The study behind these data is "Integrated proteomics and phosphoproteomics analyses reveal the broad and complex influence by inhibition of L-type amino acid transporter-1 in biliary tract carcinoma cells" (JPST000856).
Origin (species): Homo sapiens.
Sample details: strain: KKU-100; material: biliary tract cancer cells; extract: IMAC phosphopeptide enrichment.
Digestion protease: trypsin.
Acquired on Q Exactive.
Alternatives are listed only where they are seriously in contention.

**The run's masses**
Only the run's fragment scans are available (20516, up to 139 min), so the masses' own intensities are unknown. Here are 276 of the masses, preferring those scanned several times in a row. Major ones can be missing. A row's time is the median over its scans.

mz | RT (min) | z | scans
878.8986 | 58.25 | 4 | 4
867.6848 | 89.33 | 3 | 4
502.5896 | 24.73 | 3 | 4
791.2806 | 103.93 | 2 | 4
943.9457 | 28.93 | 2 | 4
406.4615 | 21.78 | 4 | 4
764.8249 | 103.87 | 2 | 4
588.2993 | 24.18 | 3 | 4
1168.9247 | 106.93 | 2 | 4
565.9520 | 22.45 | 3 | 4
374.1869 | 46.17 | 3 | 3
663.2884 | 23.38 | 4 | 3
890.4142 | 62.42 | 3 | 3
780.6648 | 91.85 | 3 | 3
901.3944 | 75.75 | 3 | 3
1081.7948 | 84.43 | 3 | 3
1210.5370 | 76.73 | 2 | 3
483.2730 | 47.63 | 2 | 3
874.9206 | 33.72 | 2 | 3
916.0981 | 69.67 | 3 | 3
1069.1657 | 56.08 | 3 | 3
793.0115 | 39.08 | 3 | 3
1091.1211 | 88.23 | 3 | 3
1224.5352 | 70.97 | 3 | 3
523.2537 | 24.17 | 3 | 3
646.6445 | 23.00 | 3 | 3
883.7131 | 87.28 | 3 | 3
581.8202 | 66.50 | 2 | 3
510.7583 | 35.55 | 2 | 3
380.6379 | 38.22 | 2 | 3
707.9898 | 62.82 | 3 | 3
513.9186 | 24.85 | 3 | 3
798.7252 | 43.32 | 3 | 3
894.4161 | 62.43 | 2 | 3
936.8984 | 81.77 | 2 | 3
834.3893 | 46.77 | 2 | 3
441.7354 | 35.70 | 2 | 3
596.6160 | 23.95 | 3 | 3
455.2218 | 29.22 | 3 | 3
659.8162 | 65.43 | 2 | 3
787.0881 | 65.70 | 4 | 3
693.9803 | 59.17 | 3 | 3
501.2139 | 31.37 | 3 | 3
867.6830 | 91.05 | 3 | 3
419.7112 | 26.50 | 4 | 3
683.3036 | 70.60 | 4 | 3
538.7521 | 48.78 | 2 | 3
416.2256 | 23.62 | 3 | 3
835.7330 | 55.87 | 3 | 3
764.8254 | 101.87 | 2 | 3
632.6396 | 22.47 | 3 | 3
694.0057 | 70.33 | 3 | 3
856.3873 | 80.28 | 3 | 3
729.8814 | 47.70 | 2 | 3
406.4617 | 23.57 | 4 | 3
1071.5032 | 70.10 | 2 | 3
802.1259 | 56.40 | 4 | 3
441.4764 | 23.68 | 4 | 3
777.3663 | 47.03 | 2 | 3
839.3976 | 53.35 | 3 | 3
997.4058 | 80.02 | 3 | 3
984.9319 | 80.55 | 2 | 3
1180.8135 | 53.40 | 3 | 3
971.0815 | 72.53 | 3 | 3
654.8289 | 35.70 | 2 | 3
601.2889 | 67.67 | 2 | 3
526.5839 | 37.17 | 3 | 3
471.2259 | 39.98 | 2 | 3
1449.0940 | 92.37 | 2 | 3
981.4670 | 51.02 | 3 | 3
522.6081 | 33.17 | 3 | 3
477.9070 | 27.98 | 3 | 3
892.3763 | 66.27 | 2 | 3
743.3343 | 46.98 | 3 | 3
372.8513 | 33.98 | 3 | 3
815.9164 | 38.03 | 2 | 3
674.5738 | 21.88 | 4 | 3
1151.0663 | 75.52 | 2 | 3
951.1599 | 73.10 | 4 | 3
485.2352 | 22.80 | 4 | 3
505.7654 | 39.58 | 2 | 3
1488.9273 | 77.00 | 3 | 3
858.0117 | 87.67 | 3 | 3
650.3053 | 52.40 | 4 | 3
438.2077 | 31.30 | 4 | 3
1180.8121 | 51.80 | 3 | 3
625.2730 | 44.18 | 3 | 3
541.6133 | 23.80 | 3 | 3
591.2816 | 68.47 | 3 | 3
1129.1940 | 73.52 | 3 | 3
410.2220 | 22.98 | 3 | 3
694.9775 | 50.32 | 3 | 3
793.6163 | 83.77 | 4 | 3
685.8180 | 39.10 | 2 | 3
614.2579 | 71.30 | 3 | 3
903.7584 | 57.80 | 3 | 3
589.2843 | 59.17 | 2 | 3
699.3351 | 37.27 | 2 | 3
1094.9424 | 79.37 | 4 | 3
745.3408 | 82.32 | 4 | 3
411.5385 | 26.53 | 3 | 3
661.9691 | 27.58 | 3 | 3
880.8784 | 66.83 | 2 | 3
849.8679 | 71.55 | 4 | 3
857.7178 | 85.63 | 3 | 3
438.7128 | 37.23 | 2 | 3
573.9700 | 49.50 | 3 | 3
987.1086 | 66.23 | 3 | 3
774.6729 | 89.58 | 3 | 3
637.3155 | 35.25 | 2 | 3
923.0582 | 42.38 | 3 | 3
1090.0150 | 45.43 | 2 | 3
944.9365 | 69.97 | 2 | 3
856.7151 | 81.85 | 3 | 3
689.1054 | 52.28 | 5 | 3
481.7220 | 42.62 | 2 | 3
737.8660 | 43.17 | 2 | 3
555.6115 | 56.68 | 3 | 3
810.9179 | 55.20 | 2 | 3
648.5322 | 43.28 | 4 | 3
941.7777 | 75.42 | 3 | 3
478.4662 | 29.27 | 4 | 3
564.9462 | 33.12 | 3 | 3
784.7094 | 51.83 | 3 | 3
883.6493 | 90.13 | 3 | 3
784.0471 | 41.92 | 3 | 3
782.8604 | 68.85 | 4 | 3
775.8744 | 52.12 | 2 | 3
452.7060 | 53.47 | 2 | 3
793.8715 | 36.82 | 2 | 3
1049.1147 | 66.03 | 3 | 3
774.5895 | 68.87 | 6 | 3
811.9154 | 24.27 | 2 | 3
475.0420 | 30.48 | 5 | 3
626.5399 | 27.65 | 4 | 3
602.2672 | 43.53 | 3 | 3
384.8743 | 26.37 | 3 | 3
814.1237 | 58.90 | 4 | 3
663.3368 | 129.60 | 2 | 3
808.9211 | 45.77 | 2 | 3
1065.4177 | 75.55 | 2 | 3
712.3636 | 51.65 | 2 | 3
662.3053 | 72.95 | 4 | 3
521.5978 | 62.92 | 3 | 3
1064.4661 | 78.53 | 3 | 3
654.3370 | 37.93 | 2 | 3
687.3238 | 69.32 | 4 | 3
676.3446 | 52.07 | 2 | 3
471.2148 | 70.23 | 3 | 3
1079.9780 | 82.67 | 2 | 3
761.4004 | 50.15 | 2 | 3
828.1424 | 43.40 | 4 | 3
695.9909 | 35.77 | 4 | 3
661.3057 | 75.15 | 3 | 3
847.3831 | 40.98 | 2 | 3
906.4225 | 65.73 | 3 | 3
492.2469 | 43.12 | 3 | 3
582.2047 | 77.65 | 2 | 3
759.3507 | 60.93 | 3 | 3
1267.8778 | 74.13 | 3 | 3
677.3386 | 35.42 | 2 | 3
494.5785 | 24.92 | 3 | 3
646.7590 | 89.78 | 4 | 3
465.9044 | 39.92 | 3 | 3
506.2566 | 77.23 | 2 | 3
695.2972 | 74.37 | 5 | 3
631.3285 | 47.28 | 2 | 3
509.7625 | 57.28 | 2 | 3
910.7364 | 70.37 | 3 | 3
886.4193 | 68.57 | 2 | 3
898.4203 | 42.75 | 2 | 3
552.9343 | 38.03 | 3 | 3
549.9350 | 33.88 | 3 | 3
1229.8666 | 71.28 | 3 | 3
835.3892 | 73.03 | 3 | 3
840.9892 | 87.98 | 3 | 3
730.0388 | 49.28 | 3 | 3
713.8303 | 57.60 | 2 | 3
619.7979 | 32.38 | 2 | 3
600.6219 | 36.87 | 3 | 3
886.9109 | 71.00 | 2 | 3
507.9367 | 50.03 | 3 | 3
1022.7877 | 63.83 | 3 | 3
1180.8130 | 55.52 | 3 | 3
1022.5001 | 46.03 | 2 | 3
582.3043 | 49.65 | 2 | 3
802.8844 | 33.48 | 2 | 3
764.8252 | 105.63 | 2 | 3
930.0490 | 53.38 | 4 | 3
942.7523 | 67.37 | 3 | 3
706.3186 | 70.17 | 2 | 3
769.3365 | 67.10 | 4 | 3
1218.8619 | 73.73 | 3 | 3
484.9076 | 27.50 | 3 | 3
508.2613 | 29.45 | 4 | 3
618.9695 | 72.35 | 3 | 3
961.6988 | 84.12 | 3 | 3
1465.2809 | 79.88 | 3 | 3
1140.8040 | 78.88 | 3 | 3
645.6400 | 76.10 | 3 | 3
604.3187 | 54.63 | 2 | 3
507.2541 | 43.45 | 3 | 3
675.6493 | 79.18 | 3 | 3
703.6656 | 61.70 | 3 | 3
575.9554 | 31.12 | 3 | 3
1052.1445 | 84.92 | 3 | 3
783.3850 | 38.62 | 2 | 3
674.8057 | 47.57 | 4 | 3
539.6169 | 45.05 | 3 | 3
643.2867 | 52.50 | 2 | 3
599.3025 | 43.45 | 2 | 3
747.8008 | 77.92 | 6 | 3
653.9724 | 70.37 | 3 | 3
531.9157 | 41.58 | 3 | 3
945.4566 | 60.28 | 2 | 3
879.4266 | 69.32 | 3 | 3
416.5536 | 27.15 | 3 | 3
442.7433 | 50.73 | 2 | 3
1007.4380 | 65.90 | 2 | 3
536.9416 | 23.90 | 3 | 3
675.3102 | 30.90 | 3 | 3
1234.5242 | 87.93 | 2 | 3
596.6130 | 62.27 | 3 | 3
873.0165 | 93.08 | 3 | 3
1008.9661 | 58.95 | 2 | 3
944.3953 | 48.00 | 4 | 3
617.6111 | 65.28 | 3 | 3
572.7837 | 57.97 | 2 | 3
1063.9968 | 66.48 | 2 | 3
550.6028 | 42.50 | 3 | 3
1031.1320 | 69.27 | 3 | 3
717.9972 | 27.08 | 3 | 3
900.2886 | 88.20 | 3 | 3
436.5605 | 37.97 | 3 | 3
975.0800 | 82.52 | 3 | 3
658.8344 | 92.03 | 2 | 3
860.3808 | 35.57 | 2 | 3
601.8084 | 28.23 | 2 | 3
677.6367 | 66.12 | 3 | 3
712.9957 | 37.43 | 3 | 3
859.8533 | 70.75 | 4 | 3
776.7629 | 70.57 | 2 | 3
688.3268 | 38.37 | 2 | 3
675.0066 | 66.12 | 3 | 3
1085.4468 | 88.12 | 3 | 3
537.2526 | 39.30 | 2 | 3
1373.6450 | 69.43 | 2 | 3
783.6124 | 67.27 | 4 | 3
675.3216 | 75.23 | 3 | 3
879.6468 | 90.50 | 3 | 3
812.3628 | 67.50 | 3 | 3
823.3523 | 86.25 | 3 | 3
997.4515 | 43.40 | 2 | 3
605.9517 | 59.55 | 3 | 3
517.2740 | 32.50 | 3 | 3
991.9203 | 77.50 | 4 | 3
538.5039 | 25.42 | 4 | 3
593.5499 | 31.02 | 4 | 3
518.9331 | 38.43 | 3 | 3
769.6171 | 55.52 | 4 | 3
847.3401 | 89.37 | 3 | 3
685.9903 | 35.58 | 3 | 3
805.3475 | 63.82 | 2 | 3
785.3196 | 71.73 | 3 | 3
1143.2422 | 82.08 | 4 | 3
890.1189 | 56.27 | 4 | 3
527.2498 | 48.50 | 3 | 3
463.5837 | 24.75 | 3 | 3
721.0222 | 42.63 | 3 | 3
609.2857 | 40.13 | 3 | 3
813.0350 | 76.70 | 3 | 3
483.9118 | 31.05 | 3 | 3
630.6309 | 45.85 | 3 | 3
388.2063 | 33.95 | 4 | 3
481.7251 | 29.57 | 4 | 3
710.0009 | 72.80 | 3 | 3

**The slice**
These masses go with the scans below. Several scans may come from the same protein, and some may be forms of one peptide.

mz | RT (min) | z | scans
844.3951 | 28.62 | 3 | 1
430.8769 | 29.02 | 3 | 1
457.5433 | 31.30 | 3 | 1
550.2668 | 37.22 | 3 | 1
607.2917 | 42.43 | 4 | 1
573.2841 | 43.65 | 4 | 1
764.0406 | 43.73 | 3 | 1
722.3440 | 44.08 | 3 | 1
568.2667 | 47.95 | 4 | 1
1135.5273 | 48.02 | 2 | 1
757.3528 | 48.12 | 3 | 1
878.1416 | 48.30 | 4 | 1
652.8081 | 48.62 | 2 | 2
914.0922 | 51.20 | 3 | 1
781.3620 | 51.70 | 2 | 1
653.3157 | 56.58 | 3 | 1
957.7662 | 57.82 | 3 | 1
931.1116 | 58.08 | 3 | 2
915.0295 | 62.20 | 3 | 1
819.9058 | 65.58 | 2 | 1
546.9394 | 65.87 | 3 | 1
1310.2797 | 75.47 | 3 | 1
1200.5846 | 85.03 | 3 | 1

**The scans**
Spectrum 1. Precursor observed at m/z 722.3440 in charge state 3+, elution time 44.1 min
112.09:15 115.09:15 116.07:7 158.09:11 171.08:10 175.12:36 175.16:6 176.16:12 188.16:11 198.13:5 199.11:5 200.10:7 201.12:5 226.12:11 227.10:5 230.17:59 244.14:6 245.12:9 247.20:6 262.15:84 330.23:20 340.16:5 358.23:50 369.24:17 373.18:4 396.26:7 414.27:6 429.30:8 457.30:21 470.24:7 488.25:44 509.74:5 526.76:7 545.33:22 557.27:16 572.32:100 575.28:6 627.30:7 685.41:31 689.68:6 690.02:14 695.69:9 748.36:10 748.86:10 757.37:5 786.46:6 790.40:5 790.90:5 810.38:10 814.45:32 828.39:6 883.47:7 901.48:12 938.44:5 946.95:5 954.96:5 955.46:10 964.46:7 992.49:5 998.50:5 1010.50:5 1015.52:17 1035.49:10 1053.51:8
Leading candidate: (+229.16)-QVDLESNPQNRS(+79.97)PESR - secure
Source protein: Probable helicase with zinc finger domain (HELZ, P42694)
Matched peaks: 175.12 y1+, 262.15 y2+, 488.25 y4+, 358.23 b1+, 457.30 b2+, 572.32 b3+, 685.41 b4+, 814.45 b5+, 901.48 b6+, 1015.52 b7+, 158.09 y1-NH3+, 244.14 y2-H2O+, 245.12 y2-NH3+, 373.18 y3-H2O+, 470.24 y4-H2O+, 557.27 y5-H3PO4+, 955.46 y8-H3PO4+, 526.76 y9-H3PO4++, 627.30 y11-H3PO4++, 748.36 y13-H3PO4++, 883.47 b6-H2O+, 998.50 b7-NH3+, 790.40 b12-H3PO4++, 330.23 a1+, 429.30 a2+, 786.46 a5+, 689.68 parent-H3PO4+++, 199.11 int(PE-CO), 226.12 int(PQ), 227.10 int(PE), 340.16 int(NPQ), 112.09 imm. R-NH3, 230.17 cleaved tag, 690.02 parent-H3PO4+++ M+1, 748.86 y13-H3PO4++ M+1, 790.90 b12-H3PO4++ M+1

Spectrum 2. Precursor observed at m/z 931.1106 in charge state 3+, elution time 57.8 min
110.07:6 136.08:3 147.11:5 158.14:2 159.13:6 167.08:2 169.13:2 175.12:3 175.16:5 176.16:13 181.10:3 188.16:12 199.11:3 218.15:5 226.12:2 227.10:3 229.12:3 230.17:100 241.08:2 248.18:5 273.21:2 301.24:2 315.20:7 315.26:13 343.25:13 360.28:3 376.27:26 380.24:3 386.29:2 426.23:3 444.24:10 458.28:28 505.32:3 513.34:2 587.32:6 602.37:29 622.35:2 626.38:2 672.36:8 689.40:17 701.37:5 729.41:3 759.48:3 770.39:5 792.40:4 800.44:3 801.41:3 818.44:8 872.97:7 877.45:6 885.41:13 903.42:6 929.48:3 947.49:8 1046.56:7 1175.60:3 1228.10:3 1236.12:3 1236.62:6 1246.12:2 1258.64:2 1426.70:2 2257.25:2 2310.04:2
Leading candidate: (+229.16)-IDENS(+79.97)DK(+229.16)EM(+15.99)EVEESPEK(+229.16) - secure
Source protein: Formin-binding protein 4 (FNBP4, Q8N3X1)
Matched peaks: 376.27 y1+, 505.32 y2+, 602.37 y3+, 689.40 y4+, 818.44 y5+, 947.49 y6+, 1046.56 y7+, 1175.60 y8+, 343.25 b1+, 458.28 b2+, 587.32 b3+, 701.37 b4+, 800.44 y5-H2O+, 929.48 y6-H2O+, 1258.64 y9-CH4SO+, 770.39 b5-H3PO4+, 885.41 b6-H3PO4+, 315.26 a1+, 199.11 int(PE-CO), 227.10 int(PE), 229.12 int(EV), 230.17 cleaved tag

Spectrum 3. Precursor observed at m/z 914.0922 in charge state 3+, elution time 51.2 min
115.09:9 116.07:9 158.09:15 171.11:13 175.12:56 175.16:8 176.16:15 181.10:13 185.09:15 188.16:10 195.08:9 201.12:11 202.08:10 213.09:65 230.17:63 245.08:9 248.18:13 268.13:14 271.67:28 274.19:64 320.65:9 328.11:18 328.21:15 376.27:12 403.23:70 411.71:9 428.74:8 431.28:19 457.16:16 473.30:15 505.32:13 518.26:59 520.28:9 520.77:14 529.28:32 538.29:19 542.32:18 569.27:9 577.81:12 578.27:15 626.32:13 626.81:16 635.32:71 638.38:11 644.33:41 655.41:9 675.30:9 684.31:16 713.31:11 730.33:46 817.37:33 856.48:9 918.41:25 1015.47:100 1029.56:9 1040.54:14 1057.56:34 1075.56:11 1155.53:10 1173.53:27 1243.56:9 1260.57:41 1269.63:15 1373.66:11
Leading candidate: (+229.16)-SRS(+79.97)LSNSNPDISGTPTSPDDEVR - probable; or (+229.16)-S(+79.97)RSLSNSNPDISGTPTSPDDEVR - outside chance
The peaks do not settle the modification site.
Source protein: Dedicator of cytokinesis protein 7 (DOCK7, Q96N67)
Matched peaks (first sequence): 175.12 y1+, 274.19 y2+, 403.23 y3+, 518.26 y4+, 730.33 y6+, 817.37 y7+, 918.41 y8+, 1015.47 y9+, 1173.53 y11+, 1260.57 y12+, 1373.66 y13+, 473.30 b2+, 320.65 b3++, 1155.53 b8+, 578.27 b8++, 684.31 b10++, 158.09 y1-NH3+, 713.31 y6-NH3+, 542.32 b3-H3PO4+, 271.67 b3-H3PO4++, 655.41 b4-H3PO4+, 328.21 b4-H3PO4++, 411.71 b5-H2O++, 856.48 b6-H3PO4+, 428.74 b6-H3PO4++, 1057.56 b8-H3PO4+, 529.28 b8-H3PO4++, 569.27 b8-H2O++, 577.81 b9-H3PO4++, 1269.63 b10-H3PO4+, 635.32 b10-H3PO4++, 675.30 b10-H2O++, 185.09 int(SP), 201.12 int(LS), 202.08 int(SN), 213.09 int(PD), 245.08 int(DE), 328.11 int(PDD), 457.16 int(PDDE), 230.17 cleaved tag

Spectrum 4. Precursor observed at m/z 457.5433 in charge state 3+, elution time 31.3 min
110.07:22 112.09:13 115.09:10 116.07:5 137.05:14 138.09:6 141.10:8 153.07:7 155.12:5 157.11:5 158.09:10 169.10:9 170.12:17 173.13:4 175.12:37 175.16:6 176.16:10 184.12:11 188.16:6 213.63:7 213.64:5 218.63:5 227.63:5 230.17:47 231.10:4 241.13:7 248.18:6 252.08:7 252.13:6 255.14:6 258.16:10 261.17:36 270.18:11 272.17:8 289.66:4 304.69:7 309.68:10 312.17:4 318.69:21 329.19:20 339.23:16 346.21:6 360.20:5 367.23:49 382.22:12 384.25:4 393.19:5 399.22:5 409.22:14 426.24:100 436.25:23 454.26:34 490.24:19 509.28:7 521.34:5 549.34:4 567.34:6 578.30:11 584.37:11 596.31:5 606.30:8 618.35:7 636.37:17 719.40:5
Leading candidate: (+229.16)-HSIS(+79.97)M(+15.99)PAM(+15.99)R - secure
Source protein: Isoform 3 of Tumor protein D54 (TPD52L2, O43399-3) (or a close relative)
Matched peaks: 175.12 y1+, 393.19 y3+, 490.24 y4+, 367.23 b1+, 184.12 b1++, 454.26 b2+, 227.63 b2++, 567.34 b3+, 157.11 y1-H2O+, 158.09 y1-NH3+, 258.16 y2-CH4SO+, 153.07 y2-NH3++, 329.19 y3-CH4SO+, 426.24 y4-CH4SO+, 436.25 b2-H2O+, 218.63 b2-H2O++, 549.34 b3-H2O+, 636.37 b4-H3PO4+, 318.69 b4-H3PO4++, 339.23 a1+, 110.07 imm. H, 112.09 imm. R-NH3, 230.17 cleaved tag

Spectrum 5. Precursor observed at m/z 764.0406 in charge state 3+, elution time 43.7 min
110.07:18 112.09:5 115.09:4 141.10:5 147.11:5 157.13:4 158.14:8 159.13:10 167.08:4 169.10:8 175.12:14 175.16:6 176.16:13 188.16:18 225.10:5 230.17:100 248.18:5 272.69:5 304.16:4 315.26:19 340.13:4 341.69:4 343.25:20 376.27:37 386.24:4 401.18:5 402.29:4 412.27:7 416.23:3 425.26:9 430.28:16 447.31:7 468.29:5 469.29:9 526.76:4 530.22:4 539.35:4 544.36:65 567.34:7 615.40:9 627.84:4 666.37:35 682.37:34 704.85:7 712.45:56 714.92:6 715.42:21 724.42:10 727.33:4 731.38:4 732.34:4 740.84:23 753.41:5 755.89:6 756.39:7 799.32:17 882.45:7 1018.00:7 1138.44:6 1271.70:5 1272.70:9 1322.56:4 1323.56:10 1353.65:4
Leading candidate: (+229.16)-LSHDAES(+79.97)EREDPAPAK(+229.16) - secure
Source protein: Ras-responsive element-binding protein 1 (RREB1, Q92766)
Matched peaks: 376.27 y1+, 447.31 y2+, 544.36 y3+, 272.69 y3++, 615.40 y4+, 712.45 y5+, 343.25 b1+, 430.28 b2+, 567.34 b3+, 682.37 b4+, 341.69 b4++, 753.41 b5+, 882.45 b6+, 755.89 y12-H3PO4++, 412.27 b2-H2O+, 740.84 b11-H3PO4++, 315.26 a1+, 402.29 a2+, 539.35 a3+, 731.38 parent-H3PO4+++, 141.10 int(PA-CO), 169.10 int(PA), 225.10 int(SH), 340.13 int(SHD), 401.18 int(RED), 530.22 int(ERED), 110.07 imm. H, 112.09 imm. R-NH3, 230.17 cleaved tag, 756.39 y12-H3PO4++ M+1

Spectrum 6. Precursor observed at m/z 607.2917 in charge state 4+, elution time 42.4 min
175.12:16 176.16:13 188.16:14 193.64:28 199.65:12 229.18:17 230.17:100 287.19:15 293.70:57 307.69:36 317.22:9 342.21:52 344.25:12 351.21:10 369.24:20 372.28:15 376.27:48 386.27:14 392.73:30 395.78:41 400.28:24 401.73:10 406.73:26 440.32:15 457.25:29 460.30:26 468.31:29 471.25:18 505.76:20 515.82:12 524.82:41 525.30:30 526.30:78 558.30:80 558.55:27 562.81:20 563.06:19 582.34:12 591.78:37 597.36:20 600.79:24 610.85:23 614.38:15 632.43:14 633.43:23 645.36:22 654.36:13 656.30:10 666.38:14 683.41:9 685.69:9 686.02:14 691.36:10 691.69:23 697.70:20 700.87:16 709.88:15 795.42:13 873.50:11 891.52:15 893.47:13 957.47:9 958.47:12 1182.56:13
Leading candidate: (+229.16)-RVES(+79.97)EES(+79.97)GDEEGK(+229.16)K(+229.16) - secure
Source protein: Protein phosphatase 1 regulatory subunit 7 (PPP1R7, Q15435)
Matched peaks: 376.27 y1+, 395.78 y3++, 460.30 y4++, 524.82 y5++, 582.34 y6++, 610.85 y7++, 386.27 b1+, 193.64 b1++, 614.38 b3+, 307.69 b3++, 515.82 y5-H2O++, 645.36 y8-H3PO4++, 709.88 y9-H3PO4++, 468.31 b2-NH3+, 597.36 b3-NH3+, 683.41 b4-H3PO4+, 342.21 b4-H3PO4++, 406.73 b5-H3PO4++, 471.25 b6-H3PO4++, 230.17 cleaved tag

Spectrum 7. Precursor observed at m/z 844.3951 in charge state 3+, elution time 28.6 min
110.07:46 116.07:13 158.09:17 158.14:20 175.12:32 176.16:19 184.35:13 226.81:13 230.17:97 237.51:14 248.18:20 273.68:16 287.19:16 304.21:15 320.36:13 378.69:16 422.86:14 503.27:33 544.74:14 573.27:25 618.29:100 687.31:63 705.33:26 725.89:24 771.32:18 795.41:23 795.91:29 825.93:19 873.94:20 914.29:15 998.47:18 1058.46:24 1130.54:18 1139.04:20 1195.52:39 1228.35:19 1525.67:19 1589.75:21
Leading candidate: (+229.16)-GSEDS(+79.97)PPK(+229.16)HAGNNESHSSR - probable
Source protein: Phosphatidylserine synthase 1 (PTDSS1, P48651)
Matched peaks: 175.12 y1+, 573.27 y5+, 1058.46 y10+, 1195.52 y11+, 873.94 y14++, 287.19 b1+, 503.27 b3+, 618.29 b4+, 158.09 y1-NH3+, 687.31 b5-H3PO4+, 110.07 imm. H, 230.17 cleaved tag

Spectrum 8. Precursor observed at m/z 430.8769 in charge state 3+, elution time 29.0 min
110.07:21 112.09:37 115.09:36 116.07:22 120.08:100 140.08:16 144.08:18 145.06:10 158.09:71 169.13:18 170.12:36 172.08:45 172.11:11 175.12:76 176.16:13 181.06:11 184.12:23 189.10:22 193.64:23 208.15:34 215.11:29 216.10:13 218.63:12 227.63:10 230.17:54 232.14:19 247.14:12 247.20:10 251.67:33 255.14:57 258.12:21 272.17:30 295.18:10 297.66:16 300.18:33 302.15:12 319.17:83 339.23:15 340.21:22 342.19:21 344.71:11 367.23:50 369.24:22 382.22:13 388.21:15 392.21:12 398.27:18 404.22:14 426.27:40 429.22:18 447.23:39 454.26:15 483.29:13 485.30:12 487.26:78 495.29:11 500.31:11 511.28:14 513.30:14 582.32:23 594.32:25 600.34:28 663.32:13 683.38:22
Leading candidate: (+229.16)-RGSS(+79.97)FQSGR - probable
Source protein: Exocyst complex component 2 (EXOC2, Q96KP1)
Matched peaks: 175.12 y1+, 232.14 y2+, 319.17 y3+, 447.23 y4+, 193.64 b1++, 158.09 y1-NH3+, 215.11 y2-NH3+, 302.15 y3-NH3+, 429.22 y4-H2O+, 663.32 y6-H3PO4+, 426.27 b2-NH3+, 513.30 b3-NH3+, 300.18 b4-H3PO4++, 112.09 imm. R-NH3, 120.08 imm. F, 230.17 cleaved tag

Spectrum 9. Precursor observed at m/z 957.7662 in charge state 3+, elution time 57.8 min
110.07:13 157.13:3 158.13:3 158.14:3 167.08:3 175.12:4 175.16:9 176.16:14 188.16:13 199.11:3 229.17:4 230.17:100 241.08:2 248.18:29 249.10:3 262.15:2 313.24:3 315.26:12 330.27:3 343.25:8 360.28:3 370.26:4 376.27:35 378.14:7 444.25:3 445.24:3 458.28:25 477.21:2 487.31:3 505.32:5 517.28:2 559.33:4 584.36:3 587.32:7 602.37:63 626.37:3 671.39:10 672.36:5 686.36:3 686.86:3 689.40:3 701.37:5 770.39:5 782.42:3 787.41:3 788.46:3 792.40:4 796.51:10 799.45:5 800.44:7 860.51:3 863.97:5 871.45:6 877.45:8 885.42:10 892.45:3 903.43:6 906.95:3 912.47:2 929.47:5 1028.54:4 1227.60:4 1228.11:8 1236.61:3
Compared with scan 2, the neutral mass is about 79.97 Da heavier. The peaks in common include that scan's b1+, b2+, b3+, b4+, y1+, y2+ and y3+.
Leading candidate: (+229.16)-IDENS(+79.97)DK(+229.16)EM(+15.99)EVEES(+79.97)PEK(+229.16) - secure
Source protein: Formin-binding protein 4 (FNBP4, Q8N3X1)
Matched peaks: 376.27 y1+, 505.32 y2+, 602.37 y3+, 343.25 b1+, 458.28 b2+, 587.32 b3+, 701.37 b4+, 487.31 y2-H2O+, 584.36 y3-H2O+, 671.39 y4-H3PO4+, 800.44 y5-H3PO4+, 929.47 y6-H3PO4+, 1028.54 y7-H3PO4+, 770.39 b5-H3PO4+, 885.42 b6-H3PO4+, 686.36 b8-H3PO4++, 315.26 a1+, 559.33 a3+, 230.17 cleaved tag, 686.86 b8-H3PO4++ M+1

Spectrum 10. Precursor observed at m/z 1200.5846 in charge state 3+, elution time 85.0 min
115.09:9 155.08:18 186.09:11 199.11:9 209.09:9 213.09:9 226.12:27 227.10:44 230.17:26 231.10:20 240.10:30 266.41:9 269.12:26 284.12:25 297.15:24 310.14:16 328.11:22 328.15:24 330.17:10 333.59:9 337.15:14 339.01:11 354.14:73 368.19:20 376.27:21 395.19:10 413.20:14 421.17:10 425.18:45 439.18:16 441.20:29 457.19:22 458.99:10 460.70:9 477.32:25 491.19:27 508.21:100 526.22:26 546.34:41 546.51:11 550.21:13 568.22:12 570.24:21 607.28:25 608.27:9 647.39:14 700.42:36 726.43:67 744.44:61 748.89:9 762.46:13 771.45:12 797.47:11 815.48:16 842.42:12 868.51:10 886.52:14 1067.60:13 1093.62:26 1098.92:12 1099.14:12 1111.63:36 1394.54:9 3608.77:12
Leading candidate: unidentified

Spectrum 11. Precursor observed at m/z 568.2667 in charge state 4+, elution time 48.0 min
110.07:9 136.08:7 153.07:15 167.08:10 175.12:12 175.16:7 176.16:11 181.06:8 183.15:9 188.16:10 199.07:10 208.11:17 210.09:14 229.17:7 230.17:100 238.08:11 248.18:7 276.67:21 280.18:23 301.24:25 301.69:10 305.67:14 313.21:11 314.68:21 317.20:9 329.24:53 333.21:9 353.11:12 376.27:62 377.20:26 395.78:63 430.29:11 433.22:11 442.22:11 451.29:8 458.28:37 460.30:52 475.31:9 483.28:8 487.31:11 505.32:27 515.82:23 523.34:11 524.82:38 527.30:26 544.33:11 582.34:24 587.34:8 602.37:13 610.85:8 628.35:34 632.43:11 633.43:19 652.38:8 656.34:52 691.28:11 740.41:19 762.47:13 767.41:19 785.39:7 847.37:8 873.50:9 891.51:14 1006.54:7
Compared with scan 6, this peptide measures about 156.10 Da lighter. Recurring here: that scan's y1+, y3++, y4++, y5++, y6++ and y7++. Shifted by that mass: that scan's b3+ to 458.28 (b2+ here).
Leading candidate: (+229.16)-VES(+79.97)EES(+79.97)GDEEGK(+229.16)K(+229.16) - secure
Source protein: Protein phosphatase 1 regulatory subunit 7 (PPP1R7, Q15435)
Matched peaks: 376.27 y1+, 395.78 y3++, 460.30 y4++, 524.82 y5++, 582.34 y6++, 610.85 y7++, 329.24 b1+, 458.28 b2+, 451.29 y4-H2O++, 515.82 y5-H2O++, 527.30 b3-H3PO4+, 656.34 b4-H3PO4+, 785.39 b5-H3PO4+, 301.24 a1+, 430.29 a2+, 544.33 int(EGK(+229.16)), 230.17 cleaved tag

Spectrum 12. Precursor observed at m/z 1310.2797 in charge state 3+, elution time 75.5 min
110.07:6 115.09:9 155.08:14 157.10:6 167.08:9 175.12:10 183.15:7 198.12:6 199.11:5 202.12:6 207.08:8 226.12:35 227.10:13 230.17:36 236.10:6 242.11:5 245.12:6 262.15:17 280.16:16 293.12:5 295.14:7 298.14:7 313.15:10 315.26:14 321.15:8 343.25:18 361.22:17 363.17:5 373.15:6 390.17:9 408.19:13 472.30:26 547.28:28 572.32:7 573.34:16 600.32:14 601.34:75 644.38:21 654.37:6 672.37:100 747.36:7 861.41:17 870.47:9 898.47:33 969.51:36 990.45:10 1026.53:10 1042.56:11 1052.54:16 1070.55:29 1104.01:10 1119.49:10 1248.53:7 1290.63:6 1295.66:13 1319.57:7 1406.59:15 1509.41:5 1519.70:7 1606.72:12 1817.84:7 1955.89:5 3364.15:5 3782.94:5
Leading candidate: (+229.16)-IEEAPEATPQPSQPGPSS(+79.97)PISLSAEEENAEGEVSR - uncertain; or (+229.16)-IEEAPEATPQPS(+79.97)QPGPSSPISLSAEEENAEGEVSR - outside chance; or (+229.16)-IEEAPEATPQPSQPGPS(+79.97)SPISLSAEEENAEGEVSR - outside chance
The peaks do not settle the modification site.
Source protein: SWI/SNF-related matrix-associated actin-dependent regulator of chromatin subfamily A containing DEAD/H box 1 (SMARCAD1, Q9H4L7)
Matched peaks (first sequence): 175.12 y1+, 262.15 y2+, 361.22 y3+, 547.28 y5+, 747.36 y7+, 861.41 y8+, 990.45 y9+, 1119.49 y10+, 1248.53 y11+, 1319.57 y12+, 1406.59 y13+, 1606.72 y15+, 343.25 b1+, 472.30 b2+, 601.34 b3+, 672.37 b4+, 898.47 b6+, 969.51 b7+, 1070.55 b8+, 1295.66 b10+, 245.12 y2-NH3+, 654.37 b4-H2O+, 1052.54 b8-H2O+, 315.26 a1+, 573.34 a3+, 644.38 a4+, 870.47 a6+, 1042.56 a8+, 155.08 int(PG), 198.12 int(PQ-CO), 199.11 int(TP), 226.12 int(PQ), 227.10 int(PE), 242.11 int(GPS), 295.14 int(QPS-H2O), 298.14 int(EAP), 313.15 int(QPS), 230.17 cleaved tag

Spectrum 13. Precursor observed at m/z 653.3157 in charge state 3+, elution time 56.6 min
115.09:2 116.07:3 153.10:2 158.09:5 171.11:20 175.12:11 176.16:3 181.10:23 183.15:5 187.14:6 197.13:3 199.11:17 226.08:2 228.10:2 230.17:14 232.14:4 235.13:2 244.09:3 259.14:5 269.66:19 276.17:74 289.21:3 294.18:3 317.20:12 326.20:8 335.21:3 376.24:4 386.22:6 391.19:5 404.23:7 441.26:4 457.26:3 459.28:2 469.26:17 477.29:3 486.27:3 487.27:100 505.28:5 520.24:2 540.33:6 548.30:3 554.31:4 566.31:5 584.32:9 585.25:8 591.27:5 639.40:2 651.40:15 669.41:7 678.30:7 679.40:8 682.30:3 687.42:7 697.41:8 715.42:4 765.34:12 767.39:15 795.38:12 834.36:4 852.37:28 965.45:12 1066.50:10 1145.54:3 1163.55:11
Leading candidate: none found

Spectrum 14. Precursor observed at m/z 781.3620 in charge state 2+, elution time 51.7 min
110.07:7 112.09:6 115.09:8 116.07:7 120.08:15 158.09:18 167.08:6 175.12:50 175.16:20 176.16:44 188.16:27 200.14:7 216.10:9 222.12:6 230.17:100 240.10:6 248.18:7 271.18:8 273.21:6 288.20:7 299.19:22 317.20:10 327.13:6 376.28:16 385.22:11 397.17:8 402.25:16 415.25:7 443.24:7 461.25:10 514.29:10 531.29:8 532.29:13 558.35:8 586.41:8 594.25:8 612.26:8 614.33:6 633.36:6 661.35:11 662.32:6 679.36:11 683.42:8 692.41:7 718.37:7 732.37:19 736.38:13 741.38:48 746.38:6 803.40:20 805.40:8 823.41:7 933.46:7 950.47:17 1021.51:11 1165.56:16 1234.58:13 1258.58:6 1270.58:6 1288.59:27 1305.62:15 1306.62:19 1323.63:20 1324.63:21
Leading candidate: (+229.16)-S(+79.97)GSAFGSQENLR - secure
Source protein: Dedicator of cytokinesis protein 7 (DOCK7, Q96N67)
Matched peaks: 175.12 y1+, 288.20 y2+, 402.25 y3+, 531.29 y4+, 746.38 y6+, 803.40 y7+, 950.47 y8+, 1021.51 y9+, 1165.56 y11+, 397.17 b1+, 612.26 b4+, 158.09 y1-NH3+, 271.18 y2-NH3+, 385.22 y3-NH3+, 443.24 b3-H3PO4+, 514.29 b4-H3PO4+, 594.25 b4-H2O+, 661.35 b5-H3PO4+, 718.37 b6-H3PO4+, 805.40 b7-H3PO4+, 933.46 b8-H3PO4+, 732.37 parent-H3PO4++, 216.10 int(GSA), 112.09 imm. R-NH3, 120.08 imm. F, 230.17 cleaved tag

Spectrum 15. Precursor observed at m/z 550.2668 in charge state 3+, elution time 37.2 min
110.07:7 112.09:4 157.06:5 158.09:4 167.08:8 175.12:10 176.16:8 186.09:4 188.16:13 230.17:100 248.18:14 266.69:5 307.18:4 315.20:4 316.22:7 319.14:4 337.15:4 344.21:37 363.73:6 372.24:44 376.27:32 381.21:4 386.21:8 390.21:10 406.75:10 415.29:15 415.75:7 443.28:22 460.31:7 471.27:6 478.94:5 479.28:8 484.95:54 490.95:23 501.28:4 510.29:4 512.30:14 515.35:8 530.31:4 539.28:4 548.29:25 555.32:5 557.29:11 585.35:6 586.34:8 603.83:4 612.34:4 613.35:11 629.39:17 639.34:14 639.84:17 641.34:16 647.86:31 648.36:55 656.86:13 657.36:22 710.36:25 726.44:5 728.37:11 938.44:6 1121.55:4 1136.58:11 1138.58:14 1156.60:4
Leading candidate: (+229.16)-NVS(+79.97)ES(+79.97)PNRK(+229.16) - secure
Source protein: Peptidyl-prolyl cis-trans isomerase G (PPIG, Q13427)
Matched peaks: 376.27 y1+, 266.69 y2++, 372.24 y4++, 344.21 b1+, 443.28 b2+, 515.35 y2-NH3+, 629.39 y3-NH3+, 315.20 y3-NH3++, 726.44 y4-NH3+, 363.73 y4-NH3++, 406.75 y5-H3PO4++, 471.27 y6-H3PO4++, 512.30 b3-H3PO4+, 641.34 b4-H3PO4+, 316.22 a1+, 415.29 a2+, 112.09 imm. R-NH3, 230.17 cleaved tag

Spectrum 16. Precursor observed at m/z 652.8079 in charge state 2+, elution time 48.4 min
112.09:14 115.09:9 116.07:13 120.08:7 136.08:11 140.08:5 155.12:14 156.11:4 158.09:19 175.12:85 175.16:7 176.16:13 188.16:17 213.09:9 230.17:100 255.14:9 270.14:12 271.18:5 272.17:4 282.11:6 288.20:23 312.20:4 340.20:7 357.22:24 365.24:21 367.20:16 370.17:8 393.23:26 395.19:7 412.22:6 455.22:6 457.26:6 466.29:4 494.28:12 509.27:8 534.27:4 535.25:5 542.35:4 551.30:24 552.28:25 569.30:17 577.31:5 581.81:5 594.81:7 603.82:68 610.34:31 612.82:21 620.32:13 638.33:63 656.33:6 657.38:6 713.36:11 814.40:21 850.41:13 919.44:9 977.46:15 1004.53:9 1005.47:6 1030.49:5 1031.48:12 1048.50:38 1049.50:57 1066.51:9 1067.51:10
Leading candidate: (+229.16)-YTGSPDS(+79.97)LR - secure
Source protein: Plexin-A4 (PLXNA4, Q9HCM2) (or a close relative)
Matched peaks: 175.12 y1+, 288.20 y2+, 393.23 b1+, 494.28 b2+, 551.30 b3+, 638.33 b4+, 850.41 b6+, 158.09 y1-NH3+, 271.18 y2-NH3+, 357.22 y3-H3PO4+, 569.30 y5-H3PO4+, 656.33 y6-H3PO4+, 713.36 y7-H3PO4+, 814.40 y8-H3PO4+, 620.32 b4-H2O+, 919.44 b7-H3PO4+, 365.24 a1+, 466.29 a2+, 610.34 a4+, 603.82 parent-H3PO4++, 213.09 int(PD), 112.09 imm. R-NH3, 136.08 imm. Y, 230.17 cleaved tag

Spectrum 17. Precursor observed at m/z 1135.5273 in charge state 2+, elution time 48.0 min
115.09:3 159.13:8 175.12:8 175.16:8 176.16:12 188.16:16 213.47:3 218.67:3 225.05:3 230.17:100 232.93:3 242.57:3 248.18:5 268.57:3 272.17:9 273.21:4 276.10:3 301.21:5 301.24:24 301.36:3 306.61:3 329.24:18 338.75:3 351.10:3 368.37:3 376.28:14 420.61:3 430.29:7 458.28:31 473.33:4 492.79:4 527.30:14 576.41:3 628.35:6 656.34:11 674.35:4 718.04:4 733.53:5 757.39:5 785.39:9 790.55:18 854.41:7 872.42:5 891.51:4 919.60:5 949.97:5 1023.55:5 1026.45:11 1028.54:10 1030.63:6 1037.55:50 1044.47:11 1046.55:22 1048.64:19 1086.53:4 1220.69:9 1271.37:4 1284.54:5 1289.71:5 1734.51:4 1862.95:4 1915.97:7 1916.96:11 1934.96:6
Same neutral mass as scan 11, in a different charge state and at about the same time. Recurring here: that scan's b1+, b2+ and y1+.
Leading candidate: (+229.16)-VES(+79.97)EES(+79.97)GDEEGK(+229.16)K(+229.16) - secure
Source protein: Protein phosphatase 1 regulatory subunit 7 (PPP1R7, Q15435)
Matched peaks: 376.28 y1+, 733.53 y2+, 790.55 y3+, 919.60 y4+, 1048.64 y5+, 1220.69 y7+, 329.24 b1+, 458.28 b2+, 1030.63 y5-H2O+, 1289.71 y8-H3PO4+, 527.30 b3-H3PO4+, 656.34 b4-H3PO4+, 785.39 b5-H3PO4+, 301.24 a1+, 430.29 a2+, 1086.53 parent-H3PO4++, 230.17 cleaved tag

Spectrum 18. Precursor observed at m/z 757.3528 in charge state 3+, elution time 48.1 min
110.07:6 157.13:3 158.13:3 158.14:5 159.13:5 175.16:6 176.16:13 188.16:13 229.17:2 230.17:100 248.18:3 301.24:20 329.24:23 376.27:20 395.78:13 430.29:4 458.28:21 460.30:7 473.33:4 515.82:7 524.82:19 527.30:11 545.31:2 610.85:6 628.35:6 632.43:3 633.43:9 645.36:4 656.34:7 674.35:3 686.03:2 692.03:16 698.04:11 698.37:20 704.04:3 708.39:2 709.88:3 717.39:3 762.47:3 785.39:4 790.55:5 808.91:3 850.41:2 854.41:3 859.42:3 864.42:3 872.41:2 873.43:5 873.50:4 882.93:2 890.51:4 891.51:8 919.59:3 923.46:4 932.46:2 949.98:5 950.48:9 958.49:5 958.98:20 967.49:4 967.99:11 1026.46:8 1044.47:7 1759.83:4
The same neutral mass as scan 11, at another charge and at about the same time. Shared peaks include scan 11's b1+, b2+, y1+, y3++, y4++, y5++ and y7++.
Leading candidate: (+229.16)-VES(+79.97)EES(+79.97)GDEEGK(+229.16)K(+229.16) - secure
Source protein: Protein phosphatase 1 regulatory subunit 7 (PPP1R7, Q15435)
Matched peaks: 376.27 y1+, 790.55 y3+, 395.78 y3++, 919.59 y4+, 460.30 y4++, 524.82 y5++, 610.85 y7++, 329.24 b1+, 458.28 b2+, 515.82 y5-H2O++, 645.36 y8-H3PO4++, 709.88 y9-H3PO4++, 527.30 b3-H3PO4+, 656.34 b4-H3PO4+, 785.39 b5-H3PO4+, 301.24 a1+, 430.29 a2+, 230.17 cleaved tag

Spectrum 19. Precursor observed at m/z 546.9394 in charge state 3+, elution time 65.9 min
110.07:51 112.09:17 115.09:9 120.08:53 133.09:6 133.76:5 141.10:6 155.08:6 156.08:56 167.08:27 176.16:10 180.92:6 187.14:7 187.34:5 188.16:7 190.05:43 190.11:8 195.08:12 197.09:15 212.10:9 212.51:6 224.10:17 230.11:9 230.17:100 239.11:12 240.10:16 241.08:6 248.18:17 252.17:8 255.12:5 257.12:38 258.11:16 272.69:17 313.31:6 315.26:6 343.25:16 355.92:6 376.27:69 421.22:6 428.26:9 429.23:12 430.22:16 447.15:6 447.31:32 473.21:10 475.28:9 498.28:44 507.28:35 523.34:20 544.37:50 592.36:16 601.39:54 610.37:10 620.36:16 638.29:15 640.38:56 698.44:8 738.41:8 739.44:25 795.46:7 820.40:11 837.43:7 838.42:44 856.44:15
Leading candidate: (+42.01)-M(+15.99)QELTLS(+79.97)PGPAK(+229.16) - favoured; or (+42.01)-M(+15.99)QELT(+79.97)LSPGPAK(+229.16) - outside chance
The peaks do not settle the modification site.
Source protein: Isoform 2 of N-alpha-acetyltransferase 80 (NAA80, Q93015-2)
Matched peaks (first sequence): 376.27 y1+, 447.31 y2+, 544.37 y3+, 272.69 y3++, 601.39 y4+, 698.44 y5+, 190.05 b1+, 447.15 b3+, 230.17 cleaved tag

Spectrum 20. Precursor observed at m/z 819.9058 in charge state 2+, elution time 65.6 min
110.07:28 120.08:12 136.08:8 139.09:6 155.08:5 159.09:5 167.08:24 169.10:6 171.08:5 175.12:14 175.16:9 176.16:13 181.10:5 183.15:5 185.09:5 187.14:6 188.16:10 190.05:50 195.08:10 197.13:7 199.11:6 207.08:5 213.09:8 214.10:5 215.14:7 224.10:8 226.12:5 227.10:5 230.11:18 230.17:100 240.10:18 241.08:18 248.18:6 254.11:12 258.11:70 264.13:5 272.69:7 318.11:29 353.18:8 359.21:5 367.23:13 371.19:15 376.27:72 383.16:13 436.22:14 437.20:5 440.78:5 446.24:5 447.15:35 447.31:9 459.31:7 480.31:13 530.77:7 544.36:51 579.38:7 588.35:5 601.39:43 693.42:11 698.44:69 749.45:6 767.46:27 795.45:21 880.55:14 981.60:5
Leading candidate: (+42.01)-M(+15.99)QELTLS(+79.97)PGPAK(+229.16) - secure
Source protein: Isoform 2 of N-alpha-acetyltransferase 80 (NAA80, Q93015-2)
Matched peaks: 376.27 y1+, 447.31 y2+, 544.36 y3+, 601.39 y4+, 698.44 y5+, 190.05 b1+, 318.11 b2+, 447.15 b3+, 767.46 y6-H3PO4+, 880.55 y7-H3PO4+, 440.78 y7-H3PO4++, 981.60 y8-H3PO4+, 254.11 b2-CH4SO+, 383.16 b3-CH4SO+, 226.12 int(GPA), 353.18 int(QEL-H2O), 371.19 int(QEL), 230.17 cleaved tag

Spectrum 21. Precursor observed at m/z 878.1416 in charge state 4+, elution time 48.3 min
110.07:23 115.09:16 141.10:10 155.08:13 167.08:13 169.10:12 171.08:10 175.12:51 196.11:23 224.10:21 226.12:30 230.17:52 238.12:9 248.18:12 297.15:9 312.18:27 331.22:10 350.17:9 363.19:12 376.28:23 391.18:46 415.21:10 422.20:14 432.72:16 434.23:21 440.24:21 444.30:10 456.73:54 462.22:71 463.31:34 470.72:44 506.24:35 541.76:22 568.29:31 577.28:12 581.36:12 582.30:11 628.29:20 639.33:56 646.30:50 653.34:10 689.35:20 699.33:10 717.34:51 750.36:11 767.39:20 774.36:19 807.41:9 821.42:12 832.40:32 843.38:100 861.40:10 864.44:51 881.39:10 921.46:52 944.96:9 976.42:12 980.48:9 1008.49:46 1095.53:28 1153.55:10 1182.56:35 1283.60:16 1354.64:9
Leading candidate: (+229.16)-C(+57.02)APSAGS(+79.97)PAAAVGRES(+79.97)PGAAATSSSGPQAQQHR with an M+1 precursor - uncertain; or (+229.16)-C(+57.02)APS(+79.97)AGS(+79.97)PAAAVGRESPGAAATSSSGPQAQQHR with an M+1 precursor - outside chance
The peaks do not settle the modification site.
Source protein: 7SK snRNA methylphosphate capping enzyme (MEPCE, Q7L2J0)
Matched peaks (first sequence): 175.12 y1+, 312.18 y2+, 440.24 y3+, 568.29 y4+, 639.33 y5+, 767.39 y6+, 864.44 y7+, 432.72 y7++, 921.46 y8+, 1008.49 y9+, 1095.53 y10+, 1182.56 y11+, 1283.60 y12+, 1354.64 y13+, 750.36 y6-NH3+, 226.12 int(PGA), 297.15 int(PQA), 110.07 imm. H, 230.17 cleaved tag

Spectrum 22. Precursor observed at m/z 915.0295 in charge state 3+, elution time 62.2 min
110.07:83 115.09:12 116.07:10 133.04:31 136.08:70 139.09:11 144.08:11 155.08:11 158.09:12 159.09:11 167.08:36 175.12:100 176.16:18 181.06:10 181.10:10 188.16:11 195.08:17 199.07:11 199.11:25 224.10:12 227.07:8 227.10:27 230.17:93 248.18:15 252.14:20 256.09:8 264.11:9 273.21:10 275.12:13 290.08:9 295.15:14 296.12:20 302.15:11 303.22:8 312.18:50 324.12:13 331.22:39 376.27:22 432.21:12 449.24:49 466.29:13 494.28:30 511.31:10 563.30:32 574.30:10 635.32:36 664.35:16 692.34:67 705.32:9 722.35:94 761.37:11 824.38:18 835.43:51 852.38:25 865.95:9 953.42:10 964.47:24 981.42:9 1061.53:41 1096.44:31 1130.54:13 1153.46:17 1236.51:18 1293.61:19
Leading candidate: (+229.16)-TYS(+79.97)EC(+57.02)EDGTYS(+79.97)PEISWHHR - secure
Source protein: Phosphatidylserine synthase 1 (PTDSS1, P48651)
Matched peaks: 175.12 y1+, 312.18 y2+, 449.24 y3+, 635.32 y4+, 722.35 y5+, 835.43 y6+, 964.47 y7+, 1061.53 y8+, 331.22 b1+, 494.28 b2+, 158.09 y1-NH3+, 295.15 y2-NH3+, 432.21 y3-NH3+, 705.32 y5-NH3+, 1130.54 y9-H3PO4+, 1293.61 y10-H3PO4+, 563.30 b3-H3PO4+, 692.34 b4-H3PO4+, 852.38 b5-H3PO4+, 981.42 b6-H3PO4+, 1096.44 b7-H3PO4+, 1153.46 b8-H3PO4+, 303.22 a1+, 466.29 a2+, 199.11 int(PE-CO), 227.10 int(PE), 275.12 int(HH), 290.08 int(EC(+57.02)), 110.07 imm. H, 133.04 imm. C(cam), 136.08 imm. Y, 159.09 imm. W, 230.17 cleaved tag

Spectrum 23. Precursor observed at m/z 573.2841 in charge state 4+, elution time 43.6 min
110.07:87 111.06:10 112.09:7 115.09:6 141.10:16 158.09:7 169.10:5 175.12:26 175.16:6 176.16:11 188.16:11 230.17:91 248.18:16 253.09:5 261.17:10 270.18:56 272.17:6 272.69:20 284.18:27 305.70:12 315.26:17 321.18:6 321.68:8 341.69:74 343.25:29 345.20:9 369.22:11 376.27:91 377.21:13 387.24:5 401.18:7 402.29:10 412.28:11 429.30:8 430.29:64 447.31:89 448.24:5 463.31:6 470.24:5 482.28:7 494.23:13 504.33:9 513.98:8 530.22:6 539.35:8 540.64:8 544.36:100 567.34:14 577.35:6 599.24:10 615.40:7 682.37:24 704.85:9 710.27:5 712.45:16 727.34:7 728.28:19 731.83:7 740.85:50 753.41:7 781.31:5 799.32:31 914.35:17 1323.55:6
Same neutral mass as scan 5, in a different charge state and at about the same time. Shared peaks include that scan's b4++, b5+, y1+, y2+, y3+, y3++, y4+ and y5+.
Leading candidate: (+229.16)-LSHDAES(+79.97)EREDPAPAK(+229.16) - secure
Source protein: Ras-responsive element-binding protein 1 (RREB1, Q92766)
Matched peaks: 376.27 y1+, 447.31 y2+, 544.36 y3+, 272.69 y3++, 615.40 y4+, 712.45 y5+, 343.25 b1+, 430.29 b2+, 567.34 b3+, 284.18 b3++, 682.37 b4+, 341.69 b4++, 753.41 b5+, 377.21 b5++, 429.30 y2-H2O+, 412.28 b2-H2O+, 740.85 b11-H3PO4++, 315.26 a1+, 402.29 a2+, 539.35 a3+, 141.10 int(PA-CO), 169.10 int(PA), 253.09 int(HD), 401.18 int(RED), 530.22 int(ERED), 110.07 imm. H, 112.09 imm. R-NH3, 230.17 cleaved tag

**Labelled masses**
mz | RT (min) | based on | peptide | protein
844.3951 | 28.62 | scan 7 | (+229.16)-GSEDS(+79.97)PPK(+229.16)HAGNNESHSSR | PTDSS1
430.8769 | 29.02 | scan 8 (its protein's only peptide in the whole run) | (+229.16)-RGSS(+79.97)FQSGR | EXOC2 (rests on one peptide)
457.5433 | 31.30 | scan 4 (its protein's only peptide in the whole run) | (+229.16)-HSIS(+79.97)M(+15.99)PAM(+15.99)R | TPD52L2 (or a close relative) (rests on one peptide)
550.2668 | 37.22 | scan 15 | (+229.16)-NVS(+79.97)ES(+79.97)PNRK(+229.16) | PPIG
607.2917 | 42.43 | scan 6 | (+229.16)-RVES(+79.97)EES(+79.97)GDEEGK(+229.16)K(+229.16) | PPP1R7
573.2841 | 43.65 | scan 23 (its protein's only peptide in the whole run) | (+229.16)-LSHDAES(+79.97)EREDPAPAK(+229.16) | RREB1 (rests on one peptide)
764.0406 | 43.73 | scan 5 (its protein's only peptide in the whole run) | (+229.16)-LSHDAES(+79.97)EREDPAPAK(+229.16) | RREB1 (rests on one peptide)
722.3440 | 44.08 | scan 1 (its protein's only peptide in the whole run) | (+229.16)-QVDLESNPQNRS(+79.97)PESR | HELZ (rests on one peptide)
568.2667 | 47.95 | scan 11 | (+229.16)-VES(+79.97)EES(+79.97)GDEEGK(+229.16)K(+229.16) | PPP1R7
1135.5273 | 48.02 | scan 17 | (+229.16)-VES(+79.97)EES(+79.97)GDEEGK(+229.16)K(+229.16) | PPP1R7
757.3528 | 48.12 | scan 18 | (+229.16)-VES(+79.97)EES(+79.97)GDEEGK(+229.16)K(+229.16) | PPP1R7
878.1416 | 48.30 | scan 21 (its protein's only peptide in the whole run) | (+229.16)-C(+57.02)APSAGS(+79.97)PAAAVGRES(+79.97)PGAAATSSSGPQAQQHR with an M+1 precursor (site uncertain) | MEPCE (rests on one peptide)
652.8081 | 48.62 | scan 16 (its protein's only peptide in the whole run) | (+229.16)-YTGSPDS(+79.97)LR | PLXNA4 (or a close relative) (rests on one peptide)
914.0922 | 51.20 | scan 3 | (+229.16)-SRS(+79.97)LSNSNPDISGTPTSPDDEVR (site uncertain) | DOCK7
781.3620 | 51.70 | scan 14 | (+229.16)-S(+79.97)GSAFGSQENLR | DOCK7
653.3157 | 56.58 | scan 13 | no label | -
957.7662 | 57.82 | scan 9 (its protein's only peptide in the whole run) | (+229.16)-IDENS(+79.97)DK(+229.16)EM(+15.99)EVEES(+79.97)PEK(+229.16) | FNBP4 (rests on one peptide)
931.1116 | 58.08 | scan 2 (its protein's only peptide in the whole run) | (+229.16)-IDENS(+79.97)DK(+229.16)EM(+15.99)EVEESPEK(+229.16) | FNBP4 (rests on one peptide)
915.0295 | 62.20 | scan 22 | (+229.16)-TYS(+79.97)EC(+57.02)EDGTYS(+79.97)PEISWHHR | PTDSS1
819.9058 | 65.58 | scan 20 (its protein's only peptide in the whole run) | (+42.01)-M(+15.99)QELTLS(+79.97)PGPAK(+229.16) | NAA80 (rests on one peptide)
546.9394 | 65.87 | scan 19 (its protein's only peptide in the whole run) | (+42.01)-M(+15.99)QELTLS(+79.97)PGPAK(+229.16) (site uncertain) | NAA80 (rests on one peptide)
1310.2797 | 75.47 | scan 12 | (+229.16)-IEEAPEATPQPSQPGPSS(+79.97)PISLSAEEENAEGEVSR (site uncertain) | SMARCAD1
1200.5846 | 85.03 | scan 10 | no label | -

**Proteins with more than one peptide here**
- Scans 3 and 14: 2 peptides of Dedicator of cytokinesis protein 7 (DOCK7, Q96N67). These scans cover residues 894-916 and 1432-1443 of its 2140 residues.
- Scans 6, 11, 17 and 18: 2 peptides of Protein phosphatase 1 regulatory subunit 7 (PPP1R7, Q15435). These scans cover residues 21-34 of its 360 residues.
- Scans 7 and 22: 2 peptides of Phosphatidylserine synthase 1 (PTDSS1, P48651). These scans cover residues 415-433 and 438-456 of its 473 residues.